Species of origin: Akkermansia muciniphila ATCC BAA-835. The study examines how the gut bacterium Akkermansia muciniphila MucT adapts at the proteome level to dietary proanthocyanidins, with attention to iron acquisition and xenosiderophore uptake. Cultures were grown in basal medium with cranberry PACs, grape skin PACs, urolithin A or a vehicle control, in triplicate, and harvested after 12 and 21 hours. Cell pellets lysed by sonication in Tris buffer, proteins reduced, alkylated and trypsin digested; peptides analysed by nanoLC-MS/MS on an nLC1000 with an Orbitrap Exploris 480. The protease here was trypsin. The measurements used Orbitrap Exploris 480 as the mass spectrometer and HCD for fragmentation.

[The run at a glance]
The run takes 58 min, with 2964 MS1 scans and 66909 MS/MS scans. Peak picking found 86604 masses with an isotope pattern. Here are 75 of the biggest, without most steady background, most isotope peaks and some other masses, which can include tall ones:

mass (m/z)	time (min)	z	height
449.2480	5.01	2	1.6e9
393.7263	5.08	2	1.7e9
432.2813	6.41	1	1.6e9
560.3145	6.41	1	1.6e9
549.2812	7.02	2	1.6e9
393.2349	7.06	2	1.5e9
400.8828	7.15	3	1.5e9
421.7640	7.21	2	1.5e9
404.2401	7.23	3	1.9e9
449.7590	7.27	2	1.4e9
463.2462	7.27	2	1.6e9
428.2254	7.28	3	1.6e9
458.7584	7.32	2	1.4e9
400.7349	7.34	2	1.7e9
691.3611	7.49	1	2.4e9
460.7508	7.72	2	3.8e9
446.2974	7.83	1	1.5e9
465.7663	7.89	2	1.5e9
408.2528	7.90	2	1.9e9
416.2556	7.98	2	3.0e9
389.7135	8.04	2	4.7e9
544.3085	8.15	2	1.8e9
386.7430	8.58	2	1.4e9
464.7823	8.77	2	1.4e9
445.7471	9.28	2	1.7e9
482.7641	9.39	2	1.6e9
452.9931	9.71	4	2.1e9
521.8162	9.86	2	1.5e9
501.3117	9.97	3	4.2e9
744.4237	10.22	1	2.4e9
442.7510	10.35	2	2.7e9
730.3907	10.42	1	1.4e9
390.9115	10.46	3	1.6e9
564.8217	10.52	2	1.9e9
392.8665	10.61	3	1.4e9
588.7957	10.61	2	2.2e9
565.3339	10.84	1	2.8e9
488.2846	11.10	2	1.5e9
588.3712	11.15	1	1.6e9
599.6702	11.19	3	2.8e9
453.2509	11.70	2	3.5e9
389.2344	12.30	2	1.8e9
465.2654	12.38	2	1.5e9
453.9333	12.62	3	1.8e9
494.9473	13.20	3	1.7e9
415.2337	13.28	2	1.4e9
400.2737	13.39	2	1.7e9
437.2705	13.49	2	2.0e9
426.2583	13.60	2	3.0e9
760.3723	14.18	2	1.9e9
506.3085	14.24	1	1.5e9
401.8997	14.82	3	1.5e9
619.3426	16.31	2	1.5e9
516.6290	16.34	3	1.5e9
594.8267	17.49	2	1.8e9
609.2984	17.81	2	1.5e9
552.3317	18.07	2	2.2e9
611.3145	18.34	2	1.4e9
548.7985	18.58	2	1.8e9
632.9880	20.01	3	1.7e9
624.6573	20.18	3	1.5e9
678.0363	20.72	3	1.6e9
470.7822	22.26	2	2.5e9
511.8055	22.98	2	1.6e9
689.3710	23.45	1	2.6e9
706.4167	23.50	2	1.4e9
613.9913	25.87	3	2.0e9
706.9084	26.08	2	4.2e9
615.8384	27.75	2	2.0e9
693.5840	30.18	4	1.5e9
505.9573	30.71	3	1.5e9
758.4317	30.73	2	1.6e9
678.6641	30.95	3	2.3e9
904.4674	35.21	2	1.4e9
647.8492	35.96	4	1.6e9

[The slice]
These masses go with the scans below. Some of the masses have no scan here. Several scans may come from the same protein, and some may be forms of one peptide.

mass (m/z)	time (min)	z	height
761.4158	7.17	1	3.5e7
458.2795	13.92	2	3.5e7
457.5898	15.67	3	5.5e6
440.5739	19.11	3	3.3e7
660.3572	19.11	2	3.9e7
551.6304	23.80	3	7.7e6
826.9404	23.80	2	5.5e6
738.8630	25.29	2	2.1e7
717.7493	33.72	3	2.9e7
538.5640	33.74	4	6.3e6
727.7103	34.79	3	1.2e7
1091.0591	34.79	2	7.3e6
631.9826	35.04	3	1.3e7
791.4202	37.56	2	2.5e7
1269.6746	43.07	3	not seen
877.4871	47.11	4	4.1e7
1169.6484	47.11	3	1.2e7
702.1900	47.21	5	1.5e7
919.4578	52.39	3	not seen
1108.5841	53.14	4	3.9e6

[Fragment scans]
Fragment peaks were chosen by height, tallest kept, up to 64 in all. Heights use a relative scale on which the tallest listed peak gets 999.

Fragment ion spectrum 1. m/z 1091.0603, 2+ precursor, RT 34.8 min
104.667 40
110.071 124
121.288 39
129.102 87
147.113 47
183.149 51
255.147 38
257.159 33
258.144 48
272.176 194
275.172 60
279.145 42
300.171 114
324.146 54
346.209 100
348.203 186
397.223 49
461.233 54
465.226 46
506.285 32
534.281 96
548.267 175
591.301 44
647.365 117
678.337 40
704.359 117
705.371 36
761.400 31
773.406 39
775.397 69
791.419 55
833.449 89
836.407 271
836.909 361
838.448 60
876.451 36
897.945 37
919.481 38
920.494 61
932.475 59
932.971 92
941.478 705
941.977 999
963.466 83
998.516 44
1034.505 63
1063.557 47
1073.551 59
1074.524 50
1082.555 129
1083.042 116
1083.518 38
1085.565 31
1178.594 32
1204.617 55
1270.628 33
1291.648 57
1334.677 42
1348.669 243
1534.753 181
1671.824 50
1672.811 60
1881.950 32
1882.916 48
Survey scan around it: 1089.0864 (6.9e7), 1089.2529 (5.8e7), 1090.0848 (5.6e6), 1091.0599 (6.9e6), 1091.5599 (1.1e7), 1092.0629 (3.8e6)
Putative IDs:
* WIPIHWGSLGASTAGVSDAQK	0.99
Peak labels:
y19++ isotope	941.977
y19++	941.478
y17++ isotope	836.909
y17++	836.407
y15	1348.669
a2	272.176
PIH internal	348.203
y5	548.267
prec-NH3++	1082.555
imm H	110.071
b5	647.365
y7	704.359
b2	300.171
y3	346.209
PIHW internal	534.281
y19-NH3++	932.971
b6	833.449
y1-H2O	129.102
y10	963.466
y8	775.397
y11	1034.505
y2	275.172
y19-H2O++	932.475
y14	1291.648
y13	1204.617
HW internal	324.146
y4	461.233
y17	1671.824
b3	397.223
y2-NH3	258.144
y1	147.113
PIHWG internal	591.301
PIHWGS internal	678.337
y9	876.451
y2-H2O	257.159
y19	1881.950

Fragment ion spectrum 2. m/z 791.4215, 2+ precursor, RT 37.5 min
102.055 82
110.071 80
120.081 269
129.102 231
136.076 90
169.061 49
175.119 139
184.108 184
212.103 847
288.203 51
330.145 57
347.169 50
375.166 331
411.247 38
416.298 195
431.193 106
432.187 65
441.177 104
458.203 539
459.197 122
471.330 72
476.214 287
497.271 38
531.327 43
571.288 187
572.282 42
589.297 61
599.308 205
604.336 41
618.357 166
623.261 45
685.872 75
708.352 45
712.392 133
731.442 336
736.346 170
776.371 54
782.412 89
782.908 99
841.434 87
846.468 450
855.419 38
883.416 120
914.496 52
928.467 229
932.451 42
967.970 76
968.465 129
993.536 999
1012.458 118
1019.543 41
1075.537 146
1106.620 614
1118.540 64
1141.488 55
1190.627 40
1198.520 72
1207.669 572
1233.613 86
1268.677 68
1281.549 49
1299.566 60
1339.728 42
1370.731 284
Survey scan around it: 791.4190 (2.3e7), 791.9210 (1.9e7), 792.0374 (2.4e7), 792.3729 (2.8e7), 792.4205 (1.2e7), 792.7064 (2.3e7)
Putative IDs: not identified
Seems to contain ions of: DRMGYLFEEGTFSEIGMHVR (3+), giving y1 175.119, y3 411.247, y5 599.308, b5 623.261, y6 712.392, b6 736.346, y7 841.434, b7 883.416, y8 928.467, b8 1012.458, y9 1075.537, b10 1198.520, b11 1299.566

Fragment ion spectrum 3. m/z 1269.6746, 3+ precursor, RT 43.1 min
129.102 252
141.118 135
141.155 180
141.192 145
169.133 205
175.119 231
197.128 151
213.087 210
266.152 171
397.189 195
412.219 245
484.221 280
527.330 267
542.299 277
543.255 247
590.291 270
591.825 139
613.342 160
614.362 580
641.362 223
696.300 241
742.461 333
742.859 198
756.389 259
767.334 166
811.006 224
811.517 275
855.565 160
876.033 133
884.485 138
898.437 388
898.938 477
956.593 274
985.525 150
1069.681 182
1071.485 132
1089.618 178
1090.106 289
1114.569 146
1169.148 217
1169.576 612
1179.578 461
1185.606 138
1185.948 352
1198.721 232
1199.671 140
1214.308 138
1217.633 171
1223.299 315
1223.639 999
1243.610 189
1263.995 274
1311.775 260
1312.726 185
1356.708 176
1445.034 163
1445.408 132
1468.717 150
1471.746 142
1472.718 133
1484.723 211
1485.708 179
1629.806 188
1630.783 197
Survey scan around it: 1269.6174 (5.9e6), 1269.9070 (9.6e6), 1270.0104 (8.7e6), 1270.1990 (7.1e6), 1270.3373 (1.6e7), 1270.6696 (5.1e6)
Putative IDs:
* LLDRDATTVEELDASPSEDEPLVLELTLKSPAALR	0.90
Peak labels:
y6	614.362
b17-NH3++	898.938
b17-H2O++	898.437
y7	742.461
prec-NH3+++	1263.995
y9	956.593
y5	527.330
y12	1311.775
y11	1198.721
y1	175.119
y15++	811.006
b11	1243.610
b15	1629.806
y10	1069.681
y20++	1089.618
b12	1356.708
y23-NH3++	1217.633
b5	613.342
b9	985.525
b10	1114.569
b13	1471.746

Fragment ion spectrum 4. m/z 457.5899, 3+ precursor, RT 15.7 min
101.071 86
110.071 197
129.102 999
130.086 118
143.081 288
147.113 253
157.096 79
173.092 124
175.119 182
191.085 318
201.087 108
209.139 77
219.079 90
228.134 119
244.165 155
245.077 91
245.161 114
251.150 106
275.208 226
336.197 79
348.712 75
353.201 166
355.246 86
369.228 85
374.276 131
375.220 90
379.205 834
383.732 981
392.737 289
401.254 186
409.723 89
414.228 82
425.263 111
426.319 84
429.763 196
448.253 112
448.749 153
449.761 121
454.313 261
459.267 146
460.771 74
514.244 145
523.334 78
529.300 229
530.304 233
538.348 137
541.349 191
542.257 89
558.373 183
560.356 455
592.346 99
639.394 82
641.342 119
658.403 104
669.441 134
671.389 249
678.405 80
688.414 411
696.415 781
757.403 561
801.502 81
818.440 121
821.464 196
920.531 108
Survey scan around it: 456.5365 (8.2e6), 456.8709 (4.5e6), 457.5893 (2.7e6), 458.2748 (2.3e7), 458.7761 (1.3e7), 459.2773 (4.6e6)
Putative IDs:
* AELHVYKANAVR	0.90
Peak labels:
y5	530.304
y9++	529.300
imm H	110.071
y7	821.464
y1	175.119
y9+++	353.201
y4	459.267
a2	173.092
b2	201.087
y8	920.531
y6	658.403
y8++	460.771

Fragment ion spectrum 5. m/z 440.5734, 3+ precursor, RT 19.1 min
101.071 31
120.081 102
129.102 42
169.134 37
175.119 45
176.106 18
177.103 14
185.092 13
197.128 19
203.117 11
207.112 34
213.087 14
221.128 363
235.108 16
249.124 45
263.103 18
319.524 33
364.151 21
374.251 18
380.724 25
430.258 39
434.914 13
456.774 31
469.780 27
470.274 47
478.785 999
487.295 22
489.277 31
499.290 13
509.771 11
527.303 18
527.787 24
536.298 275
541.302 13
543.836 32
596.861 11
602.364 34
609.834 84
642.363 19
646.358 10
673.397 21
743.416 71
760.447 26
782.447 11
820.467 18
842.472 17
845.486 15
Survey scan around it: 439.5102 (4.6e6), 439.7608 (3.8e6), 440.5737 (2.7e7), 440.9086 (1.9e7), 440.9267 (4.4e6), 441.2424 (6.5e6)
Putative IDs:
* TFDPVTTNRLR	0.99
Peak labels:
y8++	478.785
a2	221.128
y9++	536.298
imm F	120.081
y10++	609.834
y6-NH3	743.416
y8-NH3++	470.274
b2	249.124
y1	175.119
y7++	430.258
PV-CO internal	169.134
y8+++	319.524
y8-H2O++	469.780
y6	760.447
y6++	380.724
y9-NH3++	527.787
b3	364.151
PV internal	197.128
y5-NH3	642.363
FD internal	263.103
FD-CO internal	235.108
DP internal	213.087
DP-CO internal	185.092
Likely also present: KGDVVFALDKAR (3+), giving y3 374.251, y4 489.277, b5 499.290, y5 602.364, b6 646.358, y6 673.397, y7 820.467

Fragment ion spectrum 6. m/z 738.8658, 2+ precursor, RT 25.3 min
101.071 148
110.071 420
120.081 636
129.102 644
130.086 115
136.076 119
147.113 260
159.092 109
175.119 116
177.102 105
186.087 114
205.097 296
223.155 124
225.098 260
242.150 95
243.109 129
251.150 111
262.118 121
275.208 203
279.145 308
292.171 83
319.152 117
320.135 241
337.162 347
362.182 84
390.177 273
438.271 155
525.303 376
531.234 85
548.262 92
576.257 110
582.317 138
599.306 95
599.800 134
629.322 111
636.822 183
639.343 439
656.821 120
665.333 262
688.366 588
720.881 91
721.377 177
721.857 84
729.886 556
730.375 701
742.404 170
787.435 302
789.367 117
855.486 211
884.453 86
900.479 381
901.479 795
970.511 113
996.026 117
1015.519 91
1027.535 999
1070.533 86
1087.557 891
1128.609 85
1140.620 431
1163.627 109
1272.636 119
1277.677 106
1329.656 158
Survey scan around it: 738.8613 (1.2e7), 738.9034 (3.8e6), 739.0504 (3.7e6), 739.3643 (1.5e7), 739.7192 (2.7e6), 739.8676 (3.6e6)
Putative IDs:
* FGGQWNVYSYKK	0.99
Peak labels:
y8	1087.557
y7	901.479
y1-H2O	129.102
imm F	120.081
y5	688.366
y4	525.303
y6	787.435
b2	205.097
b4	390.177
y11++	665.333
y1	147.113
y2	275.208
y10++	636.822
y11	1329.656
y3	438.271
imm Q	101.071
y9-NH3++	599.800
GGQ internal	243.109
b3	262.118
y10	1272.636
imm Y	136.076
b7	789.367
y1-NH3	130.086
GQ internal	186.087
b5	576.257
imm W	159.092
a2	177.102
y9-H2O++	599.306
a5	548.262
y7-NH3	884.453
y8-NH3	1070.533
a4	362.182
Likely also present: QAHIGDIITCHIR (2+), giving y1 175.119, b3 337.162, y5 629.322, y6 742.404, y7 855.486, y8 970.511, y9 1027.535, y10 1140.620, y11 1277.677

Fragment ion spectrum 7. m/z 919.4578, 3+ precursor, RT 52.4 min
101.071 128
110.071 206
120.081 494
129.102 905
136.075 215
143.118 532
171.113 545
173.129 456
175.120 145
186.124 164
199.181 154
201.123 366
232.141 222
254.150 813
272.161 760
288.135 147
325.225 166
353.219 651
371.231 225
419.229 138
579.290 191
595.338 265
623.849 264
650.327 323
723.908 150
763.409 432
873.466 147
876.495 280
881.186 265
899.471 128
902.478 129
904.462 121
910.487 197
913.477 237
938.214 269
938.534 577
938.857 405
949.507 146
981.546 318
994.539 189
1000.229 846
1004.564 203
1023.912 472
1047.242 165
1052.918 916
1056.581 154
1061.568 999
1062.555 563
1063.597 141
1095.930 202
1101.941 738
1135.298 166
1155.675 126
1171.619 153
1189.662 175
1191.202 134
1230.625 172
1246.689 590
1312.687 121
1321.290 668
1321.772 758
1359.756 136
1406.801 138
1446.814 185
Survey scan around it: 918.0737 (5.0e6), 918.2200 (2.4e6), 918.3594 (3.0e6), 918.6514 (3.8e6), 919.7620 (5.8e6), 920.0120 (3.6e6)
Putative IDs: no reliable match
Seems to contain ions of: AVTVFSAGEGNPYASIRIPALLSIGKGQLLAFAEGR (4+), giving b2 171.113, y1 175.120, y2 232.141, b3 272.161, b4 371.231, y5 579.290, y6 650.327, y7 763.409, y8 876.495, y10 1061.568, y11 1189.662, y12 1246.689, y14 1446.814

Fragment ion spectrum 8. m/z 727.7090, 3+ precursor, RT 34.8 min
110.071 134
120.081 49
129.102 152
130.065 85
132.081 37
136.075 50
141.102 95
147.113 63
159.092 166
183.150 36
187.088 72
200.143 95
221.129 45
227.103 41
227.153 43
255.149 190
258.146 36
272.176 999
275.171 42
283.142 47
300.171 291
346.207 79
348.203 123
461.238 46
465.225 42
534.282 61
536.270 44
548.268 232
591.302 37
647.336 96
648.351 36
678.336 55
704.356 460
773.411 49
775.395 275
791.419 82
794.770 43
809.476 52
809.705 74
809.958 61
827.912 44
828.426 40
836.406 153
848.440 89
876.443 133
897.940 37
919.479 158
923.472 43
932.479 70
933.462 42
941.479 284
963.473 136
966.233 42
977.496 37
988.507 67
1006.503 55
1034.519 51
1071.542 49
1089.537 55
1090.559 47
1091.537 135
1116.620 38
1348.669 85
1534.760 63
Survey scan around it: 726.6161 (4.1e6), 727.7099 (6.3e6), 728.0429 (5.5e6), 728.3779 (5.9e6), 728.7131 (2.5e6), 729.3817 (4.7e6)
Same neutral mass as scan 1, in a different charge state and at about the same time. Recurring here: that scan's y7, y8, y9, y10, y11, y15, y17++ and y19++.
Putative IDs:
* WIPIHWGSLGASTAGVSDAQK	0.99
Peak labels:
a2	272.176
y7	704.356
b2	300.171
y19++	941.479
y8	775.395
y5	548.268
imm W	159.092
y17++	836.406
y1-H2O	129.102
y10	963.473
y12	1091.537
imm H	110.071
y9	876.443
PIH internal	348.203
y6	647.336
y15	1348.669
y3	346.207
y19-H2O++	932.479
y1	147.113
PIHW internal	534.282
PIHWGS internal	678.336
y11	1034.519
y4	461.238
y2	275.171
PIHWG internal	591.302
b8	977.496
y2-NH3	258.146

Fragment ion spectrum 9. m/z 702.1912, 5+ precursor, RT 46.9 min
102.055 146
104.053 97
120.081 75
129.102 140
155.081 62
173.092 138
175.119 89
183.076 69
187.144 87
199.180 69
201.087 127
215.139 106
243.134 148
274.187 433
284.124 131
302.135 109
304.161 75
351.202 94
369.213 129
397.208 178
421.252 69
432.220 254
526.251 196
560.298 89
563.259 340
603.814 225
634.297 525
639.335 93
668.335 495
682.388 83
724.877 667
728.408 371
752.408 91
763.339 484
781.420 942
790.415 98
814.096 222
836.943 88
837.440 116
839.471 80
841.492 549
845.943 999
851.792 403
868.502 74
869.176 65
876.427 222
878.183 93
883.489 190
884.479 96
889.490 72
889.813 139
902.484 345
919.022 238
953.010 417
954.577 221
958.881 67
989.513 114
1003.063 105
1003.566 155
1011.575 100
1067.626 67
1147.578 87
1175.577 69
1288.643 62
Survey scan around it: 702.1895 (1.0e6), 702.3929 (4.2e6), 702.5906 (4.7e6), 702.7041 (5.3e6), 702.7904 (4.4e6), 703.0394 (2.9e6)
Putative IDs:
* KGPIFANLILADEINRAPAKVQSALLEAMQER	0.99
Peak labels:
b8	841.492
y5	634.297
y6	763.339
y23+++	851.792
b7	728.408
y4	563.259
y3	432.220
b17++	919.022
y7	876.427
y22+++	814.096
b9	954.577
b19++ isotope	1003.566
imm E	102.055
y8	989.513
b19++	1003.063
y21+++	790.415
imm M	104.053
y1	175.119
y10	1147.578
y2	304.161
imm F	120.081
b8++	421.252

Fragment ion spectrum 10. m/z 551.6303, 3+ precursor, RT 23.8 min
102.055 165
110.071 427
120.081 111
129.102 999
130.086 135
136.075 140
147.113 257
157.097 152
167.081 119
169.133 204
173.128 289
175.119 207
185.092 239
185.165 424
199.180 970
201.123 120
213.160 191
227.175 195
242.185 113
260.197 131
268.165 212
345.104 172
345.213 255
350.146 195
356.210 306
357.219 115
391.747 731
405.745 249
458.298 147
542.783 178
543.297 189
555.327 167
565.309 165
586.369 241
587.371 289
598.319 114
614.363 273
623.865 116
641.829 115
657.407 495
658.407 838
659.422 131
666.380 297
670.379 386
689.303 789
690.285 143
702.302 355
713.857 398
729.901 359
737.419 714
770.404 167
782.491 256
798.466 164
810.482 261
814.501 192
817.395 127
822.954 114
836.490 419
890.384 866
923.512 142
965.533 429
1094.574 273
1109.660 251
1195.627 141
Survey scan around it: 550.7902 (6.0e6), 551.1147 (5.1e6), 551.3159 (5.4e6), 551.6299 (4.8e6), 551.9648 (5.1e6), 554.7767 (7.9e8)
Putative IDs:
* LLGSSTEEVADYKLK	0.99
Peak labels:
y1-H2O	129.102
a2	199.180
y6	737.419
y8	965.533
y7	836.490
y13++	713.857
y5	666.380
y9	1094.574
y1	147.113
b2	227.175
y14++	770.404
imm E	102.055
y10	1195.627
imm Y	136.075
y1-NH3	130.086
y2	260.197
b8	817.395
y11++	641.829
y10++	598.319
y2-H2O	242.185
Likely also present: SIRKEPVPSLSVPDHPLTPKDLPTK (5+), giving b2 201.123, y3 345.213, y4 458.298, b5 614.363, b7 810.482, y10 1109.660

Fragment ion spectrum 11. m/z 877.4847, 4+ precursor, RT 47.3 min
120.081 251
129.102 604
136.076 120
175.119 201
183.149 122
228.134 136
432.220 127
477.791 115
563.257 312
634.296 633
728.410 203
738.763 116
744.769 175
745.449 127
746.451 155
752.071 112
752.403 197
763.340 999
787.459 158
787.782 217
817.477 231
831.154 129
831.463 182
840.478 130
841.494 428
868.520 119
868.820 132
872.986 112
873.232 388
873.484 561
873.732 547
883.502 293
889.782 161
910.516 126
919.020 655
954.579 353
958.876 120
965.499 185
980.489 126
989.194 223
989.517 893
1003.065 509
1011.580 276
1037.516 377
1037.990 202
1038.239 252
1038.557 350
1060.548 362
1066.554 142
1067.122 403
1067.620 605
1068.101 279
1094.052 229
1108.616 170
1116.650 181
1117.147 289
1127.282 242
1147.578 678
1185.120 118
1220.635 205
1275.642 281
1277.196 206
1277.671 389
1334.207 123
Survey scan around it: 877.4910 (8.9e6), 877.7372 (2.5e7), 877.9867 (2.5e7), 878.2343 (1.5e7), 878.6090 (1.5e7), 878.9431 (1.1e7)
Same neutral mass as scan 9, in a different charge state and at about the same time. The peaks in common include scan 9's b19++, y1, y3, y4, y5, y6, y8 and y10.
Putative IDs:
* KGPIFANLILADEINRAPAKVQSALLEAMQER	0.99
Peak labels:
y6	763.340
y8	989.517
y10	1147.578
b17++	919.020
y5	634.296
b20++ isotope	1067.620
prec-NH3++++ isotope	873.484
prec-NH3++++ 2nd isotope	873.732
b19++	1003.065
b8	841.494
b20++	1067.122
prec-NH3++++	873.232
y9	1060.548
b9	954.579
y4	563.257
b16++	883.502
b21++ isotope	1117.147
y11	1275.642
imm F	120.081
y22++	1220.635
b7	728.410
y1	175.119
y20+++ isotope	752.403
b21++	1116.650
b21+++	744.769
b22+++	787.459
NL internal	228.134
y3	432.220
b17-NH3++	910.516
y21++	1185.120
b9++	477.791
prec-H2O++++	872.986
y20+++	752.071

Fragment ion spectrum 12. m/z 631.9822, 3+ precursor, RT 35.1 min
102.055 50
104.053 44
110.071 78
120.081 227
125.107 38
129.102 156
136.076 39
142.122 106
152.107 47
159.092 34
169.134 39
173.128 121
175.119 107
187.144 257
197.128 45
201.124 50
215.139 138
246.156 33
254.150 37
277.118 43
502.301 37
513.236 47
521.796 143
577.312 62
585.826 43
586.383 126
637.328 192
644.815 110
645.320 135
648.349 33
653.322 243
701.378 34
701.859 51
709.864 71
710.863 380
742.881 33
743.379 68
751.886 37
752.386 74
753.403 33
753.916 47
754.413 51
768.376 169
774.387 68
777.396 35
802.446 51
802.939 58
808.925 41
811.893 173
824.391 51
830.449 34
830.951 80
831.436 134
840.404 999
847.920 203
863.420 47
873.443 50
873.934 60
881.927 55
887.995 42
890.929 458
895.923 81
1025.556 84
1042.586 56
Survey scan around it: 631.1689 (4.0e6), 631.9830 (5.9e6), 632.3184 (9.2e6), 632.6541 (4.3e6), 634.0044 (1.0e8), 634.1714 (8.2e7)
Putative IDs:
* LTGSDFCQPMLDIAARR	0.99
Peak labels:
y15++	840.404
y16++	890.929
y12++	710.863
a2	187.144
imm F	120.081
y11++	637.328
y14++	811.893
y13++	768.376
y9++	521.796
b2	215.139
y5	586.383
y1	175.119
y9-NH3	1025.556
y10-NH3++	577.312
y9	1042.586
y16-H2O++	881.927
y12-H2O++	701.859
b2-H2O	197.128
imm M	104.053
y10++	585.826
b3-H2O	254.150

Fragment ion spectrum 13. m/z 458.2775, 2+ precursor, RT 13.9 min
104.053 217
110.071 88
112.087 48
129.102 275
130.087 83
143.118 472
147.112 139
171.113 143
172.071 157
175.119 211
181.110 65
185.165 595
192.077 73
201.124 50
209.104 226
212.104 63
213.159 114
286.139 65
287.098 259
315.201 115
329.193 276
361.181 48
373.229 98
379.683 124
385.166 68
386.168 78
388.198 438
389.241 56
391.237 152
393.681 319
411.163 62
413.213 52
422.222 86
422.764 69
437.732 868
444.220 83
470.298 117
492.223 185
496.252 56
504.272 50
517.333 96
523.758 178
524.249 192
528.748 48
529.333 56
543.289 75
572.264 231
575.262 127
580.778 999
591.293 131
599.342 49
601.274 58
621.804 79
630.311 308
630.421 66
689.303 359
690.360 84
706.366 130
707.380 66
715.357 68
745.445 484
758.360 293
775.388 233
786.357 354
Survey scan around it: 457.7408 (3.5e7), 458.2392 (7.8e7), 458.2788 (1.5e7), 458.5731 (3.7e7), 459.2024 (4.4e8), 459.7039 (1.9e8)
Putative IDs:
* AVDIKIEK	0.99
Peak labels:
y6	745.445
a2	143.118
y1-H2O	129.102
b2	171.113
y1	147.112
y6++	373.229
y4	517.333
y1-NH3	130.087
y7++	422.764
y5	630.421
b3	286.139
y3	389.241
Likely also present: MPNMDGPR (2+), giving y1 175.119, y3 329.193, y4 444.220, y5 575.262, y6 689.303, y7 786.357

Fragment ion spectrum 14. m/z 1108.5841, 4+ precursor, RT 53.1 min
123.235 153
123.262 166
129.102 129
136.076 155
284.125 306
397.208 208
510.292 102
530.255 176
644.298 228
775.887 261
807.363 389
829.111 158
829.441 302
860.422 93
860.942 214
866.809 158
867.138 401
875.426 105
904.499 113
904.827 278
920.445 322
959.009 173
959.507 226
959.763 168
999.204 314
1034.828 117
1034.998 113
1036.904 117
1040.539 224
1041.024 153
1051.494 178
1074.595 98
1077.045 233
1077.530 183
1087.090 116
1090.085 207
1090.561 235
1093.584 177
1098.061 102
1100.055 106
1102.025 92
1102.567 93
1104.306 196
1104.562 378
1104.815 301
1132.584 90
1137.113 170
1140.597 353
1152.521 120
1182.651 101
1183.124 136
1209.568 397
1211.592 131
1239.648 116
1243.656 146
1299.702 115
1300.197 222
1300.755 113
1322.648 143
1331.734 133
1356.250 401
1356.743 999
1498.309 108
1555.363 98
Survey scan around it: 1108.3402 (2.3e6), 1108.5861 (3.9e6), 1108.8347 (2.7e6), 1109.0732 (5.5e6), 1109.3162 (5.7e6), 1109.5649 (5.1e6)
Putative IDs:
* TLSVKAMAGTLHAQFARIQ(deam)FTPDLLPADLLGTMIYNPEER via the M+1 peak	0.30
* TLSVKAMAGTLHAQ(deam)FARIQFTPDLLPADLLGTMIYNPEER via the M+1 peak	0.30
* TLSVKAMAGTLHAQFARIQFTPDLLPADLLGTMIYNPEER via the M+2 peak	0.30
Peak labels under the best match:
b25++	1356.743
b24+++	867.138
y10	1209.568
y6	807.363
y7	920.445
b28+++	999.204
PAD internal	284.125
b23+++	829.441
b25+++	904.827
y13++	775.887
y5	644.298
b24++	1300.197
LPAD internal	397.208
y8	1051.494
b31+++	1093.584
y4	530.255
imm Y	136.076
b23++	1243.656
y11	1322.648
y9	1152.521
b29+++	1036.904
b20++	1087.090
b28++	1498.309
PADLL internal	510.292
b30+++	1074.595

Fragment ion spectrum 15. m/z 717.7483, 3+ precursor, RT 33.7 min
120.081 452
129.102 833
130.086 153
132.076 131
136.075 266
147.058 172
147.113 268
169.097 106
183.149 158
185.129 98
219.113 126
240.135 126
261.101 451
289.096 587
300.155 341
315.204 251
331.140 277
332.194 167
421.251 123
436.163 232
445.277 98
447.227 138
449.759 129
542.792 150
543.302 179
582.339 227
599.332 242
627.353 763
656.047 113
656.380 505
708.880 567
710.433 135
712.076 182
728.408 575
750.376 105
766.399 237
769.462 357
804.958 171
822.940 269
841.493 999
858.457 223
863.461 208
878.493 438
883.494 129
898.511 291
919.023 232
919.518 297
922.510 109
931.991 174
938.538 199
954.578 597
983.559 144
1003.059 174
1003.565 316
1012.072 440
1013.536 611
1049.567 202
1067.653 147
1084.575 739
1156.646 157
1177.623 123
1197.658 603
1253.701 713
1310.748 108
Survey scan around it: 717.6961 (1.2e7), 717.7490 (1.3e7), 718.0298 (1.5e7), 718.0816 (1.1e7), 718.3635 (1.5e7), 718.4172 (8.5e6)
Against scan 11, this peptide measures about 1355.69 Da lighter. The peaks in common include that scan's b7, b8, b9, b16++, b17++ and b19++. Shifted by that mass, divided by the ion's charge: scan 11's y22++ to 542.792 (y10++ here).
Putative IDs:
* KGPIFANLILADEINRAPAK	0.99
Peak labels:
b8	841.493
y1-H2O	129.102
y10	1084.575
y9	1013.536
y11	1197.658
b9	954.578
b7	728.408
y6	656.380
imm F	120.081
y19++	1012.072
y16++	878.493
y7	769.462
LAD internal	300.155
y19-NH3++	1003.565
b17++ isotope	919.518
y8	898.511
y1	147.113
y3	315.204
y11++	599.332
b17++	919.023
prec-NH3+++	712.076
b19++	1003.059
y15++	804.958
IFA internal	332.194
y1-NH3	130.086
y10++	542.792
b10	1067.653
y18++	983.559
y8++	449.759
b16++	883.494
APA internal	240.135
FA internal	219.113
b8++	421.251
y18+++	656.047
y12	1310.748
b2-NH3	169.097
LA internal	185.129

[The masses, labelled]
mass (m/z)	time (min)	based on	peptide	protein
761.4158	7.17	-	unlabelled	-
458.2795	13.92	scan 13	AVDIKIEK	PDZ domain-containing protein (B2UPN8)
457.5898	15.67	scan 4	AELHVYKANAVR	PDZ domain-containing protein (B2UPN8)
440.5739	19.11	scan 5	TFDPVTTNRLR	PDZ domain-containing protein (B2UPN8)
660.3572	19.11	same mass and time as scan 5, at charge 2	TFDPVTTNRLR	PDZ domain-containing protein (B2UPN8)
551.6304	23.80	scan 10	LLGSSTEEVADYKLK	PDZ domain-containing protein (B2UPN8)
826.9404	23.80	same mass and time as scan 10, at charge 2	LLGSSTEEVADYKLK	PDZ domain-containing protein (B2UPN8)
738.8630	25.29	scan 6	FGGQWNVYSYKK	PDZ domain-containing protein (B2UPN8)
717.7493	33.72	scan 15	KGPIFANLILADEINRAPAK	ATPase associated with various cellular activities AAA_3 (B2UMP3)
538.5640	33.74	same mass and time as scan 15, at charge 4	KGPIFANLILADEINRAPAK	ATPase associated with various cellular activities AAA_3 (B2UMP3)
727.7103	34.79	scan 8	WIPIHWGSLGASTAGVSDAQK	PDZ domain-containing protein (B2UPN8)
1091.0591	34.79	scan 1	WIPIHWGSLGASTAGVSDAQK	PDZ domain-containing protein (B2UPN8)
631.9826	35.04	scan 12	LTGSDFCQPMLDIAARR	menG
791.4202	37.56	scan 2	unlabelled	-
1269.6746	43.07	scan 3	LLDRDATTVEELDASPSEDEPLVLELTLKSPAALR	PDZ domain-containing protein (B2UPN8)
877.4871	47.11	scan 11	KGPIFANLILADEINRAPAKVQSALLEAMQER	ATPase associated with various cellular activities AAA_3 (B2UMP3)
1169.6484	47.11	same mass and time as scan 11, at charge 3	KGPIFANLILADEINRAPAKVQSALLEAMQER	ATPase associated with various cellular activities AAA_3 (B2UMP3)
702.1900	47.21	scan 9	KGPIFANLILADEINRAPAKVQSALLEAMQER	ATPase associated with various cellular activities AAA_3 (B2UMP3)
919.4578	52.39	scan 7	unlabelled	-
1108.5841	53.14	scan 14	TLSVKAMAGTLHAQFARIQ(deam)FTPDLLPADLLGTMIYNPEER via the M+1 peak (uncertain)	ATPase associated with various cellular activities AAA_3 (B2UMP3)

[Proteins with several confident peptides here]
- Scans 1, 3, 4, 5, 6, 8, 10 and 13: 7 peptides of PDZ domain-containing protein (Amuc_2107, B2UPN8). These scans cover residues 1142-1153, 1289-1303, 1315-1357, 1372-1392, 1418-1428 and 1441-1452 of its 1458 residues.
- Scans 9, 11, 14 and 15: 3 peptides of ATPase associated with various cellular activities AAA_3 (Amuc_1781, B2UMP3). These scans cover residues 59-98 and 104-135 of its 327 residues.